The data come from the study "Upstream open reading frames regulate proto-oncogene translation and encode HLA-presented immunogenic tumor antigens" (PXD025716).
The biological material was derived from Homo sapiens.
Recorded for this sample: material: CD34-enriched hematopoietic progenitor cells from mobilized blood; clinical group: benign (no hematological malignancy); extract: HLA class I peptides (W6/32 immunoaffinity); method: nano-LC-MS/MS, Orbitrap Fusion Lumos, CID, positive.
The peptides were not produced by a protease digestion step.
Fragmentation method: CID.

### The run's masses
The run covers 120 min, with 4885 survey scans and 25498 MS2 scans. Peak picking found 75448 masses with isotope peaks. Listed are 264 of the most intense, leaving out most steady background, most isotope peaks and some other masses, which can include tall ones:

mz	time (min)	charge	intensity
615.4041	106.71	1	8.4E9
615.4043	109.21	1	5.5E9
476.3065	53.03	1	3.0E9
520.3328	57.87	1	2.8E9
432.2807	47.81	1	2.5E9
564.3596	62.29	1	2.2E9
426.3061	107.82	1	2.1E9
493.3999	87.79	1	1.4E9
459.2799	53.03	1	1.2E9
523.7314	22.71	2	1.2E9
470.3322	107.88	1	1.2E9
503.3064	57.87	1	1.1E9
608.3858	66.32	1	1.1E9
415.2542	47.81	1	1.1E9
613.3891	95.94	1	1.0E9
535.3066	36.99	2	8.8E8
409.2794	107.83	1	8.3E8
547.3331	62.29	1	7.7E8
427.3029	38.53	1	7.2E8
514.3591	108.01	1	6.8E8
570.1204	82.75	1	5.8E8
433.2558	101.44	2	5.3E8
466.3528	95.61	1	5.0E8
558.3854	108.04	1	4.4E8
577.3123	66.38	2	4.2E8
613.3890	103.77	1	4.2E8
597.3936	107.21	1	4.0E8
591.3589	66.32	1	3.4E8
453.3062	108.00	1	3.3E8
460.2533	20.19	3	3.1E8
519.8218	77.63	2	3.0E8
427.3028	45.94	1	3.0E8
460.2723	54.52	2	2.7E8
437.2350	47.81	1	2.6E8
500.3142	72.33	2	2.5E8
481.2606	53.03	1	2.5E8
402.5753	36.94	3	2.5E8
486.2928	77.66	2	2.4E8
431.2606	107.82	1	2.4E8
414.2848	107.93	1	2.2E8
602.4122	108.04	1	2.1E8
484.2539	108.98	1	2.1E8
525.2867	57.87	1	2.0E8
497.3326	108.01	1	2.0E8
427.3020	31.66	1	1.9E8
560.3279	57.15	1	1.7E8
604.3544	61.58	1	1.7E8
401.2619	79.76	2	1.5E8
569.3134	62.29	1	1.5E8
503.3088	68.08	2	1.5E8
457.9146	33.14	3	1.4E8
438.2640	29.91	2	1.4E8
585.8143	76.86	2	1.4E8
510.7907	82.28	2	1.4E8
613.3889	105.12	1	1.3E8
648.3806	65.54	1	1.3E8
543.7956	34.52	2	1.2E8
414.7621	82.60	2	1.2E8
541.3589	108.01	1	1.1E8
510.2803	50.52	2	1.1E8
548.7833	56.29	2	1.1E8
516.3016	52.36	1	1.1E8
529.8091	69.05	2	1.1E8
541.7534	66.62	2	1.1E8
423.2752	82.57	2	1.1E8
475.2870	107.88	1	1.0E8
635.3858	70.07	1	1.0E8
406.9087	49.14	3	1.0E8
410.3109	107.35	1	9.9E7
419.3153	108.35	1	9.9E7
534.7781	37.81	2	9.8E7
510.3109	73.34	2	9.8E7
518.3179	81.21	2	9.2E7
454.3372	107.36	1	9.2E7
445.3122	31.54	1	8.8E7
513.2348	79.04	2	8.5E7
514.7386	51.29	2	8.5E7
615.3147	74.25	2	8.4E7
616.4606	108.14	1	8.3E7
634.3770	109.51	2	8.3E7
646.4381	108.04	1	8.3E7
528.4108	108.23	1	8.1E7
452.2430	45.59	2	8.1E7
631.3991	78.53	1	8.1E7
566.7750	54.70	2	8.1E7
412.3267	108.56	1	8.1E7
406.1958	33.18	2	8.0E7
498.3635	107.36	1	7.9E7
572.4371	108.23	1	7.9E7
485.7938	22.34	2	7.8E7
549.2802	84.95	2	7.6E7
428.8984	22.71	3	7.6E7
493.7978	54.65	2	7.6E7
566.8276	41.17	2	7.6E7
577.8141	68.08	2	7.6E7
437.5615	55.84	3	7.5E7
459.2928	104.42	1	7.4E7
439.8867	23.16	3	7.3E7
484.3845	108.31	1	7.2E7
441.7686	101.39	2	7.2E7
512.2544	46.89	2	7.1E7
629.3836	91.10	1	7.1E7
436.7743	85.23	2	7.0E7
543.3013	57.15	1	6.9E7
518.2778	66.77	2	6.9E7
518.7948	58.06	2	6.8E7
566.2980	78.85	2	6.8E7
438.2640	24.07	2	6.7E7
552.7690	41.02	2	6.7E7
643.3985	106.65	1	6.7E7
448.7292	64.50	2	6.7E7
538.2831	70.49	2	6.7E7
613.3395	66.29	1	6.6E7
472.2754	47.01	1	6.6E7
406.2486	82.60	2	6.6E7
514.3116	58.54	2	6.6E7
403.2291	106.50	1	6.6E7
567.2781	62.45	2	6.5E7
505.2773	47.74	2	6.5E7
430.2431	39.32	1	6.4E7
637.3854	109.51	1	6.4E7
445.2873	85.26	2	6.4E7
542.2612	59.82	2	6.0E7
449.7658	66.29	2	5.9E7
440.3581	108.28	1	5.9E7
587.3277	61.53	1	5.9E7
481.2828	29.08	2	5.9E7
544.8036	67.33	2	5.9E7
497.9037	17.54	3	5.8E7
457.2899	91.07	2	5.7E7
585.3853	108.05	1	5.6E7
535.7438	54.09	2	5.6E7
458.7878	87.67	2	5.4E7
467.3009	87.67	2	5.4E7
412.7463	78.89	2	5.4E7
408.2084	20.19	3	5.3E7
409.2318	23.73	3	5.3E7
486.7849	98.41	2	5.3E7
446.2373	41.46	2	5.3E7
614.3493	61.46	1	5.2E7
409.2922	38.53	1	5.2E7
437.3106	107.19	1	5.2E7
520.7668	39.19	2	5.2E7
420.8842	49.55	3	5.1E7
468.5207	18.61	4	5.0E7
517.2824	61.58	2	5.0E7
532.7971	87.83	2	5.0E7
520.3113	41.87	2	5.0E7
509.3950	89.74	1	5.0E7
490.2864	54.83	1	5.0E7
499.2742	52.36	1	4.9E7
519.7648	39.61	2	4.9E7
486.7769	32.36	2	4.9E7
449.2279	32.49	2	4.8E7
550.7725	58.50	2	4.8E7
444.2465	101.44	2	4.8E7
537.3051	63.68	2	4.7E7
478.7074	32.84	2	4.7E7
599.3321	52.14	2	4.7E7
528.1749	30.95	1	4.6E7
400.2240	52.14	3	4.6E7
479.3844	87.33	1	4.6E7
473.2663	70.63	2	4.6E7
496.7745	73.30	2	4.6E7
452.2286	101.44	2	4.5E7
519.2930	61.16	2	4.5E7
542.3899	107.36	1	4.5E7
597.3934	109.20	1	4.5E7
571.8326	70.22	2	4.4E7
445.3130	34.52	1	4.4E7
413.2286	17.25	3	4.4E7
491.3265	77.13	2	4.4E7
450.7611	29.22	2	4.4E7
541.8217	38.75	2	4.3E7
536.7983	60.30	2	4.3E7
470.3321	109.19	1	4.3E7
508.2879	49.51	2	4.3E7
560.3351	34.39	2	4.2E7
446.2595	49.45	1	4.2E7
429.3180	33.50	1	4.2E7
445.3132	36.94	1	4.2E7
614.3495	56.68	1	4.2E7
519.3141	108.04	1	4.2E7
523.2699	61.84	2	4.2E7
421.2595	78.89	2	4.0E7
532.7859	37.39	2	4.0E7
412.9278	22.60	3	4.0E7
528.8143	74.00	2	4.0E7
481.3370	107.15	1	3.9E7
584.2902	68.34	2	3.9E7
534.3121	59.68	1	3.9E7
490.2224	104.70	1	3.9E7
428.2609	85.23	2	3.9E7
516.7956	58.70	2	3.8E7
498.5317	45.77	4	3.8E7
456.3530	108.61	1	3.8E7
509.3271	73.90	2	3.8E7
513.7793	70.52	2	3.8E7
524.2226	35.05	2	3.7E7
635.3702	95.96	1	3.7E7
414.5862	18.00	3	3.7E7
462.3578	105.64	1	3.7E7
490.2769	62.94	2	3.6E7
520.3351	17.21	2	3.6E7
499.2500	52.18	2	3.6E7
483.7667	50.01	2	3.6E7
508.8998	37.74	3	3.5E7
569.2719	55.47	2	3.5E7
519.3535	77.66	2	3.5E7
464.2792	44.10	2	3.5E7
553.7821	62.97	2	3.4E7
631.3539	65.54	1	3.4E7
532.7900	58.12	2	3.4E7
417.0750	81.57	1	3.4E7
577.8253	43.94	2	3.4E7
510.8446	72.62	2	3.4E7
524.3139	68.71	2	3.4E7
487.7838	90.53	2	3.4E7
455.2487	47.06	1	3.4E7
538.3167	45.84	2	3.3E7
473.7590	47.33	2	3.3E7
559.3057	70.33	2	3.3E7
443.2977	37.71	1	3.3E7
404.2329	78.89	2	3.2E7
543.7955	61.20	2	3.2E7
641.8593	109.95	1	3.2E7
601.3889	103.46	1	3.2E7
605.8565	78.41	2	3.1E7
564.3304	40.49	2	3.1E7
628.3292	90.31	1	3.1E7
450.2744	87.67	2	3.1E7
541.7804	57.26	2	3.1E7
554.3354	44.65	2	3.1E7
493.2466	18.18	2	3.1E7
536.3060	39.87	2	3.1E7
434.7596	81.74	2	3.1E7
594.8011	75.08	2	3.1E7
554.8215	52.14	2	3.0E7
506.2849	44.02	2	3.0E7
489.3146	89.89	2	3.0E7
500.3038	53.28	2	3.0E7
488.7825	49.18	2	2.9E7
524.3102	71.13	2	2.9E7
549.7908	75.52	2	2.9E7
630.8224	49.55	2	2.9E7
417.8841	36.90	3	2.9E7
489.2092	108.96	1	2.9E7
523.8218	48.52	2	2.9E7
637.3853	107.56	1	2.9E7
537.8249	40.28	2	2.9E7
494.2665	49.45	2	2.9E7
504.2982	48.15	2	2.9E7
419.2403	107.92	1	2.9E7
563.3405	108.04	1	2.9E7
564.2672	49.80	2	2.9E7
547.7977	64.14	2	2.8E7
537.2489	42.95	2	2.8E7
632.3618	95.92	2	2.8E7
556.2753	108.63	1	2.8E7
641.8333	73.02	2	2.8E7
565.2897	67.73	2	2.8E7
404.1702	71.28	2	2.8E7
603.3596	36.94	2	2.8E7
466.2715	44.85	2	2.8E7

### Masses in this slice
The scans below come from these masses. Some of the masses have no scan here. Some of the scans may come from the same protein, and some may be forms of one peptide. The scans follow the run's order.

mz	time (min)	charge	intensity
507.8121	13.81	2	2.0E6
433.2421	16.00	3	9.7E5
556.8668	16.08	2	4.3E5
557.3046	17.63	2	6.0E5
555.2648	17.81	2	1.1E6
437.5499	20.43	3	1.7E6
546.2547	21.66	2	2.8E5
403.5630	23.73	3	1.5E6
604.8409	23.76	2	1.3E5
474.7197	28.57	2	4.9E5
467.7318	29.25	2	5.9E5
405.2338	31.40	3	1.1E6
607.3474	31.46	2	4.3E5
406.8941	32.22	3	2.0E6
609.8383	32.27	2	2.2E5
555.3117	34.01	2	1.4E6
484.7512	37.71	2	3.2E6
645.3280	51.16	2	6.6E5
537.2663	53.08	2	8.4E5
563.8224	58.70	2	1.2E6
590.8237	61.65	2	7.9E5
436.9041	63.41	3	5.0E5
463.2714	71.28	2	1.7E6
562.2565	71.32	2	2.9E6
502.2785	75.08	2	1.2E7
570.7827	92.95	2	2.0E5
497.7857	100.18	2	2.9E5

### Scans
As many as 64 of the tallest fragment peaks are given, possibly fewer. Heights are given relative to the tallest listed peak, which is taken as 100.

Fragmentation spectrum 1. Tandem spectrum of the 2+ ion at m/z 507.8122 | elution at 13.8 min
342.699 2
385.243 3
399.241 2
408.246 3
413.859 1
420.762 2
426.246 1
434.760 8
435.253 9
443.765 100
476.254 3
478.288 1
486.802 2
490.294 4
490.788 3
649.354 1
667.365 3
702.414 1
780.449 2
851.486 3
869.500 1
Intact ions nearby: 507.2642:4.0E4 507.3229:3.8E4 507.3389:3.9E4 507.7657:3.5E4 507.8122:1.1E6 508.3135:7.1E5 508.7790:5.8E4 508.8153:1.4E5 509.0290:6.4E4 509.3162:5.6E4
Suggested sequence: RRNLGSIAK (confidence 99%)
Marked peaks:
- y7, 702.414
- b6(2+), 342.699
- b7(2+), 399.241
- b8(2+), 434.760
- y8-H2O(2+), 420.762
- b6-NH3, 667.365
- b7-NH3, 780.449
- b8-NH3, 851.486
- b8-NH3(2+), 426.246

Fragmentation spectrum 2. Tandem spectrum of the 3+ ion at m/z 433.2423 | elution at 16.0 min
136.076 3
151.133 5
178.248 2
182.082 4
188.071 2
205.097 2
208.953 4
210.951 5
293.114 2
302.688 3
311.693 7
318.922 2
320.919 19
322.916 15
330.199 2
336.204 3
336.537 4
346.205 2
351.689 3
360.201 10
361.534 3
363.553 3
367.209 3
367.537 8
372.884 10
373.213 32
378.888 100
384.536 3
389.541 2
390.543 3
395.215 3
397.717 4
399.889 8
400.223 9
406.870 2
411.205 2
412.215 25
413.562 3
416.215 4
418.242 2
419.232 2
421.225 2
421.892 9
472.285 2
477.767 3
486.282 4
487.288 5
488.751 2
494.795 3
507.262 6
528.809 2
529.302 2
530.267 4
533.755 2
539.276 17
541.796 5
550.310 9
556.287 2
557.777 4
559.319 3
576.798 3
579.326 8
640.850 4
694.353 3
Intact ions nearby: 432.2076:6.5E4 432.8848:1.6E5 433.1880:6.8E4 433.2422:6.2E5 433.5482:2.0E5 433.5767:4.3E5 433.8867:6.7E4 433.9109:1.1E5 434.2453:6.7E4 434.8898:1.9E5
Suggested sequence: KRYRDRLQY (confidence 90%)
Marked peaks:
- y1, 182.082
- y4, 579.326
- y5, 694.353
- y7(2+), 507.262
- y8(3+), 390.543
- b4(2+), 302.688
- b5(2+), 360.201
- b7(2+), 494.795
- y2-NH3, 293.114
- y8-NH3(2+), 576.798
- b5-NH3(2+), 351.689
- b7-NH3(2+), 486.282
- b8-NH3(2+), 550.310
- imm(Y), 136.076

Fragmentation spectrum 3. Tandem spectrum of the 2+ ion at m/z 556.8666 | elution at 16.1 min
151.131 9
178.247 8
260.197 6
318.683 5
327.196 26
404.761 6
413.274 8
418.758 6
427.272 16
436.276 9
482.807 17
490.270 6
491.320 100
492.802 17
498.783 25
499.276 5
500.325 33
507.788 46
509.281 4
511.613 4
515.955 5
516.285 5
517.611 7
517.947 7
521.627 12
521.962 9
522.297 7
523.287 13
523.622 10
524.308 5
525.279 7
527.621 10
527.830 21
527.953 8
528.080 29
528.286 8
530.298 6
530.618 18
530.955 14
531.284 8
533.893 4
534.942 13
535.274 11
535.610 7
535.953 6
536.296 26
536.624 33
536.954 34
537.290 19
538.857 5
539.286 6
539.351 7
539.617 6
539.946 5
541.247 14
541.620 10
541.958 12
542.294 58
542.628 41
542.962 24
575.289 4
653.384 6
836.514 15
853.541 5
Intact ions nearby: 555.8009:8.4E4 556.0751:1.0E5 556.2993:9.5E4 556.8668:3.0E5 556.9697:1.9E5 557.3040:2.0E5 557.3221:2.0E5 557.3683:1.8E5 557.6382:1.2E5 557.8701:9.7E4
Suggested sequence: RRKAELVKL (confidence 85%)
Marked peaks:
- y2, 260.197
- b7, 853.541
- b7(2+), 427.272
- b8(2+), 491.320
- b7-NH3, 836.514
- b7-NH3(2+), 418.758
- b8-NH3(2+), 482.807

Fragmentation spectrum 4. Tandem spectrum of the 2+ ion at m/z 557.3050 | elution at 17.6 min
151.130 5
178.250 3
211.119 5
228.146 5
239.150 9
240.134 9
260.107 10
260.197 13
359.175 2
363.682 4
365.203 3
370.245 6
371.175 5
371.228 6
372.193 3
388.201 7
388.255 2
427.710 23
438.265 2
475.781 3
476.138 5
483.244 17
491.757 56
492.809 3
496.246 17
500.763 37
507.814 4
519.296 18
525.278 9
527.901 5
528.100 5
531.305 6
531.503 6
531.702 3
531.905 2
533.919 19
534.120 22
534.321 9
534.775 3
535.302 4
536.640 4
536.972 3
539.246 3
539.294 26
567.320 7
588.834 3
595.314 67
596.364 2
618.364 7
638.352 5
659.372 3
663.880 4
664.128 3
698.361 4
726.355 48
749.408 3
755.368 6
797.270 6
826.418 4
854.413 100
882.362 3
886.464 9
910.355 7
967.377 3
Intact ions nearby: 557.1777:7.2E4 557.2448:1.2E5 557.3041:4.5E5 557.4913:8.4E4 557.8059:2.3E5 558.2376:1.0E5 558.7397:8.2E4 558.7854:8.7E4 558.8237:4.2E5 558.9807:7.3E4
Suggested sequence: ARHMVMQKL (confidence 99%)
Marked peaks:
- y2, 260.197
- y3, 388.255
- y4, 519.296
- y5, 618.364
- y6, 749.408
- y7, 886.464
- b2, 228.146
- b3, 365.203
- b4, 496.246
- b5, 595.314
- b6, 726.355
- b6(2+), 363.682
- b7, 854.413
- b7(2+), 427.710
- b8(2+), 491.757
- y3-H2O, 370.245
- y3-NH3, 371.228
- b2-NH3, 211.119
- b8-NH3(2+), 483.244
- a5, 567.320
- a6, 698.361
- a7, 826.418
- internal MQ, 260.107
- internal VMQ, 359.175
- internal MQK, 388.201

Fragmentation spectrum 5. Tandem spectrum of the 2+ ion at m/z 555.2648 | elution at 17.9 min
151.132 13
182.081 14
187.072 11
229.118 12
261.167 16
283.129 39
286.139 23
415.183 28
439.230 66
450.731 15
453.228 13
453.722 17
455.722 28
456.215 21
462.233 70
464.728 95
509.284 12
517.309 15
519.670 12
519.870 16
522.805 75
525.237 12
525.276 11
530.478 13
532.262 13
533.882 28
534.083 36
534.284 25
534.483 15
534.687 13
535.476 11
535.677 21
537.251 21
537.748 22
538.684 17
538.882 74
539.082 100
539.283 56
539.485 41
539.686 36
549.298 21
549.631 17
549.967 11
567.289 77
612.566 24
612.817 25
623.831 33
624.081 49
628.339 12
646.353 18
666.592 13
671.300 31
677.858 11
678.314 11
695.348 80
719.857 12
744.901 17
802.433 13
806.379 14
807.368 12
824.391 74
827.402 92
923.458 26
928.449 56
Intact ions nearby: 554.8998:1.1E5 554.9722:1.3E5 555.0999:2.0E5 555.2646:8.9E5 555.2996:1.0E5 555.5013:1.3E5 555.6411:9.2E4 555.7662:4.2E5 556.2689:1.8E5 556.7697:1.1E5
Suggested sequence: GEVEQQRTY (confidence 99%)
Marked peaks:
- y1, 182.081
- y2, 283.129
- y3, 439.230
- y4, 567.289
- y5, 695.348
- y6, 824.391
- y7, 923.458
- y7(2+), 462.233
- b2, 187.072
- b3, 286.139
- b4, 415.183
- b6, 671.300
- b7, 827.402
- b8, 928.449
- b8(2+), 464.728
- y6-H2O, 806.379
- y6-NH3, 807.368
- y7-H2O(2+), 453.228
- y7-NH3(2+), 453.722
- b8-H2O(2+), 455.722
- b8-NH3(2+), 456.215
- internal EV, 229.118

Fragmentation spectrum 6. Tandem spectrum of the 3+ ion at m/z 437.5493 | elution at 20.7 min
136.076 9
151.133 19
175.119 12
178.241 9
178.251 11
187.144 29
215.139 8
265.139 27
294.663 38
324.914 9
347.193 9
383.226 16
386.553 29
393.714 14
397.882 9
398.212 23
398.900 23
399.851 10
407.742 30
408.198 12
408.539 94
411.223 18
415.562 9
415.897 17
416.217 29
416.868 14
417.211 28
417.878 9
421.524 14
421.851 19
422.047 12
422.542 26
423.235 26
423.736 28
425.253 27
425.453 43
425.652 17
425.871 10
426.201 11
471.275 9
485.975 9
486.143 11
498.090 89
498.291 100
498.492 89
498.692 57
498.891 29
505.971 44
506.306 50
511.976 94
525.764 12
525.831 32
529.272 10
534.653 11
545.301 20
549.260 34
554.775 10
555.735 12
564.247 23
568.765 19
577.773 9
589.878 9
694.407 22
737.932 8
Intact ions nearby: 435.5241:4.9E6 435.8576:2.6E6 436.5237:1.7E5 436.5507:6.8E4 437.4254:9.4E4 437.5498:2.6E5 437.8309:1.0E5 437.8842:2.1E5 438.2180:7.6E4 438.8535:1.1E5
Suggested sequence: not identified

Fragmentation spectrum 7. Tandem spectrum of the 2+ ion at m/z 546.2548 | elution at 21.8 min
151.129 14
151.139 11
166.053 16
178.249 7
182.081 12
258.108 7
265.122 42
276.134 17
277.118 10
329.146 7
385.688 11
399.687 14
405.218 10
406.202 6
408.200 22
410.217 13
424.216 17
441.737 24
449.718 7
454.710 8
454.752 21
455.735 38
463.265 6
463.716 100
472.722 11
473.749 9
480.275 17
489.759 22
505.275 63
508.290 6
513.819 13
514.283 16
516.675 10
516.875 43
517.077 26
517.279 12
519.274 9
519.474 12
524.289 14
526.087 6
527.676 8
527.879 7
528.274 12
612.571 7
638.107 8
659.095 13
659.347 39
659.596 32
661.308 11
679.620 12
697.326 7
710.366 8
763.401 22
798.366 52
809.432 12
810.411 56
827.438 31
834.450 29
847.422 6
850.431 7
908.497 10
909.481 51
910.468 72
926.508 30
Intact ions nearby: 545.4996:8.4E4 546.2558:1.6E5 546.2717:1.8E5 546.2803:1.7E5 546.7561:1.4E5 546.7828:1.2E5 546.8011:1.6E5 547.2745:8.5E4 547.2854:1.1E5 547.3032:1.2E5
Suggested sequence: SRWSGSHQF (confidence 85%)
Marked peaks:
- b6, 661.308
- b7, 798.366
- b7(2+), 399.687
- b8(2+), 463.716
- y2-H2O, 276.134
- y2-NH3, 277.118
- b8-H2O(2+), 454.710

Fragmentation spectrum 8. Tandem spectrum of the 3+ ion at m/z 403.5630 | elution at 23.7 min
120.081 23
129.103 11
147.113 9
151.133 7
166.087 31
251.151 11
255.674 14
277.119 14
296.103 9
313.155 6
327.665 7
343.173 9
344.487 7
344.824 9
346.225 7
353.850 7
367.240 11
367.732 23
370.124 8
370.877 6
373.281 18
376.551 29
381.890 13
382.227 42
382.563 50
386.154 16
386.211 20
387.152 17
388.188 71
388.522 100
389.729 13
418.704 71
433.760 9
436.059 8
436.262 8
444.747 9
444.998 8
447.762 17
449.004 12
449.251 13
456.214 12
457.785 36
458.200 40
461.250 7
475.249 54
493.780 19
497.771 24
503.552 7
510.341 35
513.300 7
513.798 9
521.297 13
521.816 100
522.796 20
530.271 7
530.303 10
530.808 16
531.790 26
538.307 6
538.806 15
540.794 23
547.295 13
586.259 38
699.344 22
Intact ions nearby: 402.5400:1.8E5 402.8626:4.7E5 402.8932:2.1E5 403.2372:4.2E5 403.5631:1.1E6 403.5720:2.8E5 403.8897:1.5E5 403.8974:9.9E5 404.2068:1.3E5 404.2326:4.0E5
Suggested sequence: ARDDQIHILK (confidence 99%)
Marked peaks:
- y1, 147.113
- y3, 373.281
- y4, 510.341
- y4(2+), 255.674
- y7(2+), 433.760
- b3, 343.173
- b4, 458.200
- b5, 586.259
- b6, 699.344
- b7(2+), 418.704
- b8(2+), 475.249
- b9(2+), 531.790
- y1-H2O, 129.103
- y6-NH3(2+), 367.732

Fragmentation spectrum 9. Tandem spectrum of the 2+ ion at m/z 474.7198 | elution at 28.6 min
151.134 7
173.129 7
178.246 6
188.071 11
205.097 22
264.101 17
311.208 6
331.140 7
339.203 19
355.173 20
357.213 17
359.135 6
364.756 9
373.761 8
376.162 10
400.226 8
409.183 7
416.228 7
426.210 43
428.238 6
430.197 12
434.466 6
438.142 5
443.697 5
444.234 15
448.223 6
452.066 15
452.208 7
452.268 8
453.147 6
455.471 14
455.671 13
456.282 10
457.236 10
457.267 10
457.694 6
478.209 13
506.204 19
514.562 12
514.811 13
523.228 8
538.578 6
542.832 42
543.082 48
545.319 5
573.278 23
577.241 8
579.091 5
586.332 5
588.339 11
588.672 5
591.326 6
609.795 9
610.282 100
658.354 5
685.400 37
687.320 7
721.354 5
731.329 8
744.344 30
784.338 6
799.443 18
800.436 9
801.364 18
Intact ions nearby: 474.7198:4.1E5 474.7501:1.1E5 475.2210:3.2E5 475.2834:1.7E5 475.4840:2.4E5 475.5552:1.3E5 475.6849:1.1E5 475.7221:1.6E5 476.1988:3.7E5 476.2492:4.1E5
Suggested sequence: FGGNFAHQA (confidence 99%)
Marked peaks:
- y3, 355.173
- y4, 426.210
- y5, 573.278
- y6, 687.320
- y7, 744.344
- y8, 801.364
- b2, 205.097
- b4, 376.162
- b5, 523.228
- b7, 731.329
- b8(2+), 430.197
- y4-NH3, 409.183
- y8-NH3, 784.338
- b4-NH3, 359.135
- b5-NH3, 506.204
- b6-NH3, 577.241

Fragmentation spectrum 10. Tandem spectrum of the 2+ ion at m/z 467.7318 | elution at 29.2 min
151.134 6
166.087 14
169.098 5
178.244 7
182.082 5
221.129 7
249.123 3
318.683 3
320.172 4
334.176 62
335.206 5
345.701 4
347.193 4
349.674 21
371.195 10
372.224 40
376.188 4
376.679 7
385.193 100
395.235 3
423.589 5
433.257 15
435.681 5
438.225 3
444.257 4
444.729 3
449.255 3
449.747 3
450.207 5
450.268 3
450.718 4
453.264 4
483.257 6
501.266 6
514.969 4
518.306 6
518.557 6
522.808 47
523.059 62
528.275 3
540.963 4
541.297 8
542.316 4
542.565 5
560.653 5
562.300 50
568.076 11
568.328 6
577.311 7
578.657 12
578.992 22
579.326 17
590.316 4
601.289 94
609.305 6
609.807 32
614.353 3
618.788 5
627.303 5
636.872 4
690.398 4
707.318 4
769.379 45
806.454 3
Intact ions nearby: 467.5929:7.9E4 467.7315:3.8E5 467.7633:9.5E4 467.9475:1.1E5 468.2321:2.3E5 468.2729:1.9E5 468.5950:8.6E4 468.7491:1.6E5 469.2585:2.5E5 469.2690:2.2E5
Suggested sequence: ARMGGQPAF (confidence 95%)
Marked peaks:
- y1, 166.087
- y3, 334.176
- y7, 707.318
- b6, 601.289
- b7(2+), 349.674
- b8, 769.379
- b8(2+), 385.193
- b8-H2O(2+), 376.188
- b8-NH3(2+), 376.679
- internal PA, 169.098

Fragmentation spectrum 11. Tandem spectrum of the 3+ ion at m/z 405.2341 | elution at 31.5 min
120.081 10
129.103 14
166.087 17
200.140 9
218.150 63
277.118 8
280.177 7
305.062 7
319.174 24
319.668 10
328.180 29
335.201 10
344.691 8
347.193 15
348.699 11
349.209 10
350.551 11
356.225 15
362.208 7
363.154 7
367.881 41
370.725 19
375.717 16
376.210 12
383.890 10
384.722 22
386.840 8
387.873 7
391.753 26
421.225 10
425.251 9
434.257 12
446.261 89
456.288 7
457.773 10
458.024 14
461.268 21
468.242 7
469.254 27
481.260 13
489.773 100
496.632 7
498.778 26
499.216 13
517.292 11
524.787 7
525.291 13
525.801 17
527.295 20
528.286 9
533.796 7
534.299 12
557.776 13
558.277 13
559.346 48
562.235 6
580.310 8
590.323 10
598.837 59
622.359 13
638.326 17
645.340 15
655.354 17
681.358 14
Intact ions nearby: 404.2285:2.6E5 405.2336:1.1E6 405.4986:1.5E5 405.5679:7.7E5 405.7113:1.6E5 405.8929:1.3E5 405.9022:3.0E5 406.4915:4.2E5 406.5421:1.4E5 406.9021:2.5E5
Suggested sequence: QRLEQLVEAK (confidence 99%)
Marked peaks:
- y2, 218.150
- y3, 347.193
- y4, 446.261
- y5, 559.346
- y5(2+), 280.177
- b4, 527.295
- b5, 655.354
- b5(2+), 328.180
- b6(2+), 384.722
- b7(2+), 434.257
- b8(2+), 498.778
- b9(2+), 534.299
- y1-H2O, 129.103
- y2-H2O, 200.140
- y6-H2O(2+), 335.201
- b5-NH3, 638.326
- b5-H2O(2+), 319.174
- b5-NH3(2+), 319.668
- b6-H2O(2+), 375.717
- b6-NH3(2+), 376.210
- b7-H2O(2+), 425.251
- b8-H2O(2+), 489.773
- b9-H2O(2+), 525.291

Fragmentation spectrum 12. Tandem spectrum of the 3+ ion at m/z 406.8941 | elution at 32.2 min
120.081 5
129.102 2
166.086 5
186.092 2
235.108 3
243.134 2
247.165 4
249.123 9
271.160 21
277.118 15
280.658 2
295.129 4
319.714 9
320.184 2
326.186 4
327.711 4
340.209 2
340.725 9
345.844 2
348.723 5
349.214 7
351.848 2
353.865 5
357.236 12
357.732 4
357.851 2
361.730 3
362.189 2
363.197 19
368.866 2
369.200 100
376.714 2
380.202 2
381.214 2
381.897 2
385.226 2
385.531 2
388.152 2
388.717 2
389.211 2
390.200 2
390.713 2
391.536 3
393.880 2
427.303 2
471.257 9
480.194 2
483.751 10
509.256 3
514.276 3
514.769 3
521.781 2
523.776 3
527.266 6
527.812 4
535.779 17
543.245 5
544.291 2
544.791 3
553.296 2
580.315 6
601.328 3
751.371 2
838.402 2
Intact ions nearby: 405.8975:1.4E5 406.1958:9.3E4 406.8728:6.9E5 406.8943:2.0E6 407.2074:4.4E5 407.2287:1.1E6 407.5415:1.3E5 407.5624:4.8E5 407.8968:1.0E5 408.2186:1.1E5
Suggested sequence: RRNLRDFEL (confidence 85%)
Marked peaks:
- b5(2+), 348.723
- b8(2+), 544.291
- y2-H2O, 243.134
- y3-H2O, 390.200
- b5-NH3(2+), 340.209
- b7-NH3(2+), 471.257
- b8-NH3(2+), 535.779
- imm(F), 120.081
- b8(2+) iso1, 544.791

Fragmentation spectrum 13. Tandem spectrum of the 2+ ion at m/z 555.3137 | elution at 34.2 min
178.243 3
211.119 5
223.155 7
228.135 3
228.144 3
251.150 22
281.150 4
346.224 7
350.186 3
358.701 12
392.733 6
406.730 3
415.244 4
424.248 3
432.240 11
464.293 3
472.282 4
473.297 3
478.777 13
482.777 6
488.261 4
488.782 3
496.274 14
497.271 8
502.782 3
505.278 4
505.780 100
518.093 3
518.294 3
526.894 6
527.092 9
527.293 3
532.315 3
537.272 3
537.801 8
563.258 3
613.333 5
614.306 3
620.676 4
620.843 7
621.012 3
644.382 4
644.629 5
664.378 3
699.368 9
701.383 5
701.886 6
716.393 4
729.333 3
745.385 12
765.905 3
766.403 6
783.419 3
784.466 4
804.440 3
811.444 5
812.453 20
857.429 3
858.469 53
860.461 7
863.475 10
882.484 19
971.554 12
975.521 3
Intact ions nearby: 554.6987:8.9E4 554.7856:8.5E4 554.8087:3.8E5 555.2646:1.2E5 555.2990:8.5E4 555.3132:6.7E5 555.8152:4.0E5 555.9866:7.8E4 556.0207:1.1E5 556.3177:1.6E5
Suggested sequence: ARAFNRIYV (confidence 99%)
Marked peaks:
- y2, 281.150
- y5, 664.378
- y6, 811.444
- y7, 882.484
- b2, 228.144
- b6, 716.393
- b6(2+), 358.701
- b7(2+), 415.244
- b2-NH3, 211.119
- b6-NH3, 699.368
- b6-NH3(2+), 350.186
- b7-NH3, 812.453
- b7-NH3(2+), 406.730
- b8-NH3, 975.521
- b8-NH3(2+), 488.261
Probable co-eluting peptide: HLLERVDQV/2 at m/z 554.81, with b2 251.150, y6 745.385, y7 858.469, b7 863.475, y8 971.554

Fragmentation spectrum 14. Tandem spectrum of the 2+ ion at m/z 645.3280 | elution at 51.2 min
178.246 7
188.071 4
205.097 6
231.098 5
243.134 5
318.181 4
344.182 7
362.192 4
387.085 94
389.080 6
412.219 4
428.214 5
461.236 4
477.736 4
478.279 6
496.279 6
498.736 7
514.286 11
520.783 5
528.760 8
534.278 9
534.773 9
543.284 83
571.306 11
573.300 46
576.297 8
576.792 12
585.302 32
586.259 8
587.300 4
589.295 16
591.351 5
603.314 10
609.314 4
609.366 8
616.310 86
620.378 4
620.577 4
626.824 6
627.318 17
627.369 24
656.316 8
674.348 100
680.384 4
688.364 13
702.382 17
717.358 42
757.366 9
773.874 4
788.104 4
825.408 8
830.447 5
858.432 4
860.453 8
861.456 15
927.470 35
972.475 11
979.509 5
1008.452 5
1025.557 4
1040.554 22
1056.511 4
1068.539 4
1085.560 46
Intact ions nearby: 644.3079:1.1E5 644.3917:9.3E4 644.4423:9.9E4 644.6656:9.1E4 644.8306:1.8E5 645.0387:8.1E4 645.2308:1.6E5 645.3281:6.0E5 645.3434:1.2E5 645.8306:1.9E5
Suggested sequence: RETSVTPSNLW (confidence 99%)
Marked peaks:
- y1, 205.097
- y2, 318.181
- y5, 616.310
- y6, 717.358
- b5, 573.300
- b6, 674.348
- b8, 858.432
- b9, 972.475
- b10, 1085.560
- b10(2+), 543.284
- b9-H2O(2+), 477.736
- b10-NH3, 1068.539
- b10-H2O(2+), 534.278
- b10-NH3(2+), 534.773
- internal ET, 231.098
- internal PSNL, 412.219

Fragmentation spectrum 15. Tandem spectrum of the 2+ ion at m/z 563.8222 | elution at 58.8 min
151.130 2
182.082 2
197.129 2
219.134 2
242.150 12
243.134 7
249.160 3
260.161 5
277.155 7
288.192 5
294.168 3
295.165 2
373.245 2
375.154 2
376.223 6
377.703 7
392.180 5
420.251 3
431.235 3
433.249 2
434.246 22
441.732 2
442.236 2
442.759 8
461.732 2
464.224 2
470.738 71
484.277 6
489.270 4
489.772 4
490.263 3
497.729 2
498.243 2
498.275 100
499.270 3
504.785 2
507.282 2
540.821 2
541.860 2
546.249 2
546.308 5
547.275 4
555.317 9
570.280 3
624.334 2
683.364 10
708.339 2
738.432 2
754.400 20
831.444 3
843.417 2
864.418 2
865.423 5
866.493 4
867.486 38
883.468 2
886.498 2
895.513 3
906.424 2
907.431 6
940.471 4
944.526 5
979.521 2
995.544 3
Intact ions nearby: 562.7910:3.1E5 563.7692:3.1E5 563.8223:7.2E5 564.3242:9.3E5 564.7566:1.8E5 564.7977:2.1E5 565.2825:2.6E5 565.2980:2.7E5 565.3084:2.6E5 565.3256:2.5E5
Suggested sequence: HRFELALQL (confidence 99%)
Marked peaks:
- y2, 260.161
- y3, 373.245
- b2, 294.168
- b4, 570.280
- b5, 683.364
- b6, 754.400
- b6(2+), 377.703
- b7, 867.486
- b7(2+), 434.246
- b8, 995.544
- b8(2+), 498.275
- y2-H2O, 242.150
- y2-NH3, 243.134
- b8-H2O(2+), 489.270
- internal RFEL, 546.308
- b8-H2O(2+) iso1, 489.772

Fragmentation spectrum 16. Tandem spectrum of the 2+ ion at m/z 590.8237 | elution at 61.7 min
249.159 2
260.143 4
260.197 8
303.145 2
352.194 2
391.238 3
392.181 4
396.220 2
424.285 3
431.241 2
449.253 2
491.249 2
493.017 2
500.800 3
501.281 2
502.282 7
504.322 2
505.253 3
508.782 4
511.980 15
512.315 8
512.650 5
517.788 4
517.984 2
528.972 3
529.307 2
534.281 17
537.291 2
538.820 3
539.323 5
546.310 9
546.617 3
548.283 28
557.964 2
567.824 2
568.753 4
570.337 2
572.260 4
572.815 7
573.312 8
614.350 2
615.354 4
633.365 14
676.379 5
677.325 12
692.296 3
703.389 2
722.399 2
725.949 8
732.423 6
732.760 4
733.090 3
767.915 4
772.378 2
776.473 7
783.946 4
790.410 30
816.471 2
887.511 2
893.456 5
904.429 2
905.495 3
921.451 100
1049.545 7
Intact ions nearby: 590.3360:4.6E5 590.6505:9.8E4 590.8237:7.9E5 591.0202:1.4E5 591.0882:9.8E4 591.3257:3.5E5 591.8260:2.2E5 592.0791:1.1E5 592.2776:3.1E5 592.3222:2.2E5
Suggested sequence: RYLDELMKL (confidence 99%)
Marked peaks:
- y2, 260.197
- y3, 391.238
- y4, 504.322
- y5, 633.365
- y7(2+), 431.241
- b4, 548.283
- b5, 677.325
- b6, 790.410
- b7, 921.451
- b8, 1049.545
- y5-H2O, 615.354
- b2-NH3, 303.145
- b7-NH3, 904.429
- a7, 893.456
- internal MK, 260.143
- internal YLD, 392.181

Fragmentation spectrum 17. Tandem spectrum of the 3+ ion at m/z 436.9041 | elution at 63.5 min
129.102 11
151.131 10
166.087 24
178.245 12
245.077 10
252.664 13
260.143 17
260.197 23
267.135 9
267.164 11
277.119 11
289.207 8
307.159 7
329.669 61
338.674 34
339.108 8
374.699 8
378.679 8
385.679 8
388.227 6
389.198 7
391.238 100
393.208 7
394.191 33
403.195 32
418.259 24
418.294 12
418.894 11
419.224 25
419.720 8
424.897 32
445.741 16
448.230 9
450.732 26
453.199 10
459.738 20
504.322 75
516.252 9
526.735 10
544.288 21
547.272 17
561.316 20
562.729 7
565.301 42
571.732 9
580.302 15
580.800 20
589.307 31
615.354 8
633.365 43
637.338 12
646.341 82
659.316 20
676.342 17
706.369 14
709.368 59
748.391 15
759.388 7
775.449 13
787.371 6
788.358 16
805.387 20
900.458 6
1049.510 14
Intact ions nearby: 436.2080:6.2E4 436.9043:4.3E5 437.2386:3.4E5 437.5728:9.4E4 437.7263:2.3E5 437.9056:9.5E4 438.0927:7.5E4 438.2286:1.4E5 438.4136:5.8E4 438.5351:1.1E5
Compared with scan 16, this peptide measures about 128.06 Da heavier. The peaks in common include that scan's y2, y3, y4 and y5. Shifted by that mass: that scan's b4 to 676.342 (b5 here), b5 to 805.387 (b6 here), b7 to 1049.510 (b8 here).
Suggested sequence: QRYLDELMKL (confidence 99%)
Marked peaks:
- y2, 260.197
- y3, 391.238
- y4, 504.322
- y4(2+), 252.664
- y5, 633.365
- y6, 748.391
- y6(2+), 374.699
- b3, 448.230
- b4, 561.316
- b5, 676.342
- b5(2+), 338.674
- b6, 805.387
- b6(2+), 403.195
- b7(2+), 459.738
- b8, 1049.510
- b9(2+), 589.307
- y5-H2O, 615.354
- b4-NH3, 544.288
- b5-NH3, 659.316
- b5-H2O(2+), 329.669
- b6-H2O, 787.371
- b6-NH3, 788.358
- b6-H2O(2+), 394.191
- b7-H2O, 900.458
- b7-H2O(2+), 450.732
- b8-H2O(2+), 516.252
- b9-H2O(2+), 580.302
- internal DE, 245.077
- internal MK, 260.143
- b9-H2O(2+) iso1, 580.800

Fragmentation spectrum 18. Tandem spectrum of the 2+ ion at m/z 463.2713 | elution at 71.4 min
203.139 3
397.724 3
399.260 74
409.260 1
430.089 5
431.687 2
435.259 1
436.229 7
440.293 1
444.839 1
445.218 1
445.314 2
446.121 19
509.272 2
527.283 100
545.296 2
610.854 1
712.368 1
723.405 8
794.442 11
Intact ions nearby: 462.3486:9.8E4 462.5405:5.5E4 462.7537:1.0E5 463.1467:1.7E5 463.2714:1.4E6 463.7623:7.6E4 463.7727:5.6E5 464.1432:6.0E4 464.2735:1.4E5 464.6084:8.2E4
Suggested sequence: ALADGVPVAL (confidence 45%); alternatively PGATSLPVAI (confidence 35%); alternatively GEGLGLPVAL (confidence 5%)
Marked peaks, assuming the first:
- y2, 203.139
- y4, 399.260
- b6, 527.283
- b8, 723.405
- b9, 794.442
- b6-H2O, 509.272

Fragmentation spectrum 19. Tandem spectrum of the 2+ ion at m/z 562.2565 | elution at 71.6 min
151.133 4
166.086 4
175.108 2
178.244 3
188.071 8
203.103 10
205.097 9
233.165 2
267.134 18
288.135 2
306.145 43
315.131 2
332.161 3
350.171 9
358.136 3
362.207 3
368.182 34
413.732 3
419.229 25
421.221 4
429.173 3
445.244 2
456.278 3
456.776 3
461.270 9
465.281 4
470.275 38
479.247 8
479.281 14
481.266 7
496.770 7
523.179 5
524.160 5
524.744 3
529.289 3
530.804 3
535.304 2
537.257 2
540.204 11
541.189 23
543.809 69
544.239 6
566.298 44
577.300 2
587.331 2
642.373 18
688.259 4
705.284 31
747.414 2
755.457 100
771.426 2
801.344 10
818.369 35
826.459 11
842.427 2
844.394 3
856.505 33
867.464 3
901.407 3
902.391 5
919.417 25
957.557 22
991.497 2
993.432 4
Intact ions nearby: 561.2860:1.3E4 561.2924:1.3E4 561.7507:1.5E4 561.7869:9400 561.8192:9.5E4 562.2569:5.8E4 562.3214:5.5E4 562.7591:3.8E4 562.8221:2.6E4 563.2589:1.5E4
Suggested sequence: AENNEFITW (confidence 99%)
Marked peaks:
- y1, 205.097
- y2, 306.145
- y3, 419.229
- y4, 566.298
- b3, 315.131
- b4, 429.173
- b6, 705.284
- b7, 818.369
- b8, 919.417
- y2-H2O, 288.135
- b5-H2O, 540.204
- b5-NH3, 541.189
- b6-NH3, 688.259
- b7-NH3, 801.344
- b8-H2O, 901.407
- b8-NH3, 902.391
- internal ENN, 358.136
- internal FIT, 362.207

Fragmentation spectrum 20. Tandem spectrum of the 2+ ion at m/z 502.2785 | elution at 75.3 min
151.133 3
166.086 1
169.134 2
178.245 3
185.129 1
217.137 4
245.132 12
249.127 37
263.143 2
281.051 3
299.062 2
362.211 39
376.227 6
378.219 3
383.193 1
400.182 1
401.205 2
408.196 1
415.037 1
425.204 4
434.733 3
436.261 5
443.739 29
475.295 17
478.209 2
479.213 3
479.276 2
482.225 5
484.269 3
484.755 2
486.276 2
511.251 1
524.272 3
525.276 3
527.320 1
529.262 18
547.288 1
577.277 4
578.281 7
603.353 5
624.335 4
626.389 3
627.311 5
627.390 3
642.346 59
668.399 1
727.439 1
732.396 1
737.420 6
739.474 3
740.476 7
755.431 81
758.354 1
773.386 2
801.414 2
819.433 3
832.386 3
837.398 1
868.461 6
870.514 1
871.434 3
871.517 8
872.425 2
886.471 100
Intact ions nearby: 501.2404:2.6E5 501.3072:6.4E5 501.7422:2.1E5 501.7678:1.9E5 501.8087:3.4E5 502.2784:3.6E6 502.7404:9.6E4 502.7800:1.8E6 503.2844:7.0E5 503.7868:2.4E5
Suggested sequence: ALSEQILMV (confidence 99%)
Marked peaks:
- y2, 249.127
- y3, 362.211
- y4, 475.295
- y5, 603.353
- y6, 732.396
- y7, 819.433
- b2, 185.129
- b4, 401.205
- b5, 529.262
- b6, 642.346
- b7, 755.431
- b8, 886.471
- y7-H2O, 801.414
- b4-H2O, 383.193
- b5-H2O, 511.251
- b6-H2O, 624.335
- b7-H2O, 737.420
- b8-H2O, 868.461
- a7, 727.439
- internal LM-CO, 217.137
- internal LM, 245.132
- internal QILM, 486.276
Probable co-eluting peptide: AYGWVSATF/2 at m/z 501.24, with y1 166.086, y4 425.204, b4 478.209, y5 524.272, b5 577.277

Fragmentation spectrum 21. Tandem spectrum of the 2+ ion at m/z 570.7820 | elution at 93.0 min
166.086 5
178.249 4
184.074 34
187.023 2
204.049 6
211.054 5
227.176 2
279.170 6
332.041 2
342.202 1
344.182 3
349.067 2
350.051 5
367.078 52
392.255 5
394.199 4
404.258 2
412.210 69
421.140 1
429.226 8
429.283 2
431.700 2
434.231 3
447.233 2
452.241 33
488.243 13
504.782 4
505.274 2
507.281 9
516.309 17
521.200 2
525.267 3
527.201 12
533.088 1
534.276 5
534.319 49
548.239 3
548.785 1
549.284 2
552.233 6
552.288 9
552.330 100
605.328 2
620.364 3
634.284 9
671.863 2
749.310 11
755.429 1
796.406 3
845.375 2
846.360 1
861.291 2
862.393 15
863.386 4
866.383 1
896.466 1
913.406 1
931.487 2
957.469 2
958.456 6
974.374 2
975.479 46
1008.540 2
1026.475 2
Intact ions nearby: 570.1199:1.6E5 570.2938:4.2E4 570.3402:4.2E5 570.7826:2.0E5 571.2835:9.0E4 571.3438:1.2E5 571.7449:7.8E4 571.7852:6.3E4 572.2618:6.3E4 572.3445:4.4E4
Suggested sequence: NYDQLDLLF (confidence 99%)
Marked peaks:
- y1, 166.086
- y2, 279.170
- y3, 392.255
- y4, 507.281
- y5, 620.364
- b4, 521.200
- b5, 634.284
- b6, 749.310
- b7, 862.393
- b8, 975.479
- b7-NH3, 845.375
- b8-H2O, 957.469
- b8-NH3, 958.456

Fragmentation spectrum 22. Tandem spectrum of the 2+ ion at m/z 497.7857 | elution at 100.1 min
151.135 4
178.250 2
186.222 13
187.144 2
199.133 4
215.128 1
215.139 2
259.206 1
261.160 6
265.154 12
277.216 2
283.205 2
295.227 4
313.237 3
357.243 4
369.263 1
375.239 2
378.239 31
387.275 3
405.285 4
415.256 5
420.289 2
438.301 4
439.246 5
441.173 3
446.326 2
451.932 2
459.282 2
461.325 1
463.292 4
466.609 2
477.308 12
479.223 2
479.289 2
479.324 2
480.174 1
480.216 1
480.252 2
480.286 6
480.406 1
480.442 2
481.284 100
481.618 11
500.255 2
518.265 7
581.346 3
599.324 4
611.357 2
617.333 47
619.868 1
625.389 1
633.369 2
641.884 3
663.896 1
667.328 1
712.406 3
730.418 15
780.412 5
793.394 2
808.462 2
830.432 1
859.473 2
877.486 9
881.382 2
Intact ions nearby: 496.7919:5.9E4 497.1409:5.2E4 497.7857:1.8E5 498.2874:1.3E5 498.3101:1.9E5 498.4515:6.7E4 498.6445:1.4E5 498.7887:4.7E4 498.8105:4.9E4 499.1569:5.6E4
Suggested sequence: TLSCVIIFV (confidence 50%); alternatively TLSCIVIFV (confidence 40%)
Marked peaks, assuming the first:
- y2, 265.154
- y3, 378.239
- b2, 215.139
- b6, 617.333
- b7, 730.418
- b8, 877.486
- b6-H2O, 599.324
- b7-H2O, 712.406
- b8-H2O, 859.473
- a2, 187.144

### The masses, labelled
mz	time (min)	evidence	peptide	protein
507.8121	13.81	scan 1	RRNLGSIAK	IQGAP1
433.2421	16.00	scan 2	KRYRDRLQY	IQGAP1
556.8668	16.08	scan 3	RRKAELVKL	IQGAP1 (or a close relative)
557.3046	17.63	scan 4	ARHMVMQKL	PUF60
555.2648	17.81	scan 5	GEVEQQRTY	SUZ12
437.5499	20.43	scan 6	unassigned	-
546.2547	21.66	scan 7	SRWSGSHQF	BRAF
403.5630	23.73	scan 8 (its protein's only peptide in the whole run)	ARDDQIHILK	ALOX5 (rests on one peptide)
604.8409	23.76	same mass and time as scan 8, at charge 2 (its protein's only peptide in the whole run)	ARDDQIHILK	ALOX5 (rests on one peptide)
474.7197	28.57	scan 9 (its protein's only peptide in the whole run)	FGGNFAHQA	TPP1 (rests on one peptide)
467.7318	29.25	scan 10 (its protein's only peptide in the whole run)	ARMGGQPAF	AKAP9 (rests on one peptide)
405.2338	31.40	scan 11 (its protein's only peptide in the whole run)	QRLEQLVEAK	RASSF4 (rests on one peptide)
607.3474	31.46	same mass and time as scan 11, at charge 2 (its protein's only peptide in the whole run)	QRLEQLVEAK	RASSF4 (rests on one peptide)
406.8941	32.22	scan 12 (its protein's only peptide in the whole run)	RRNLRDFEL	PIBF1 (rests on one peptide)
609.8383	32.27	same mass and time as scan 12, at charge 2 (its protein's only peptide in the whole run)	RRNLRDFEL	PIBF1 (rests on one peptide)
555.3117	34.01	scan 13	ARAFNRIYV	PUF60
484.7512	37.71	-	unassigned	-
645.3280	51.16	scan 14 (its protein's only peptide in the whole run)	RETSVTPSNLW	GORASP2 (rests on one peptide)
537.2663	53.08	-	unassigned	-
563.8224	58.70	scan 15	HRFELALQL	COPB2
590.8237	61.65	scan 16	RYLDELMKL	IQGAP1
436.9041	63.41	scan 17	QRYLDELMKL	IQGAP1
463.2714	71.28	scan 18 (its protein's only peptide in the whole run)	ALADGVPVAL (only a guess)	AP5B1, if the peptide is right (rests on one peptide)
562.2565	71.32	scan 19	AENNEFITW	IQGAP1
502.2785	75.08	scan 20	ALSEQILMV	NRIP1
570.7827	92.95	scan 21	NYDQLDLLF	BRAF
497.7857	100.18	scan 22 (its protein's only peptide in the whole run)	TLSCVIIFV (uncertain)	SMO, if the peptide is right (rests on one peptide)

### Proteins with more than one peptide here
- Scans 1, 2, 3, 16, 17 and 19: 6 peptides of Ras GTPase-activating-like protein IQGAP1 (IQGAP1, P46940). These scans cover residues 495-504, 510-518, 823-831, 1222-1230 and 1498-1506 of its 1657 residues. 1 of the peptides could also come from a close relative.
- Scans 4 and 13: 2 peptides of Poly(U)-binding-splicing factor PUF60 (PUF60, Q9UHX1). These scans cover residues 222-230 and 447-455 of its 559 residues.
- Scans 7 and 21: 2 peptides of Serine/threonine-protein kinase B-raf (BRAF, P15056). These scans cover residues 282-290 and 602-610 of its 766 residues.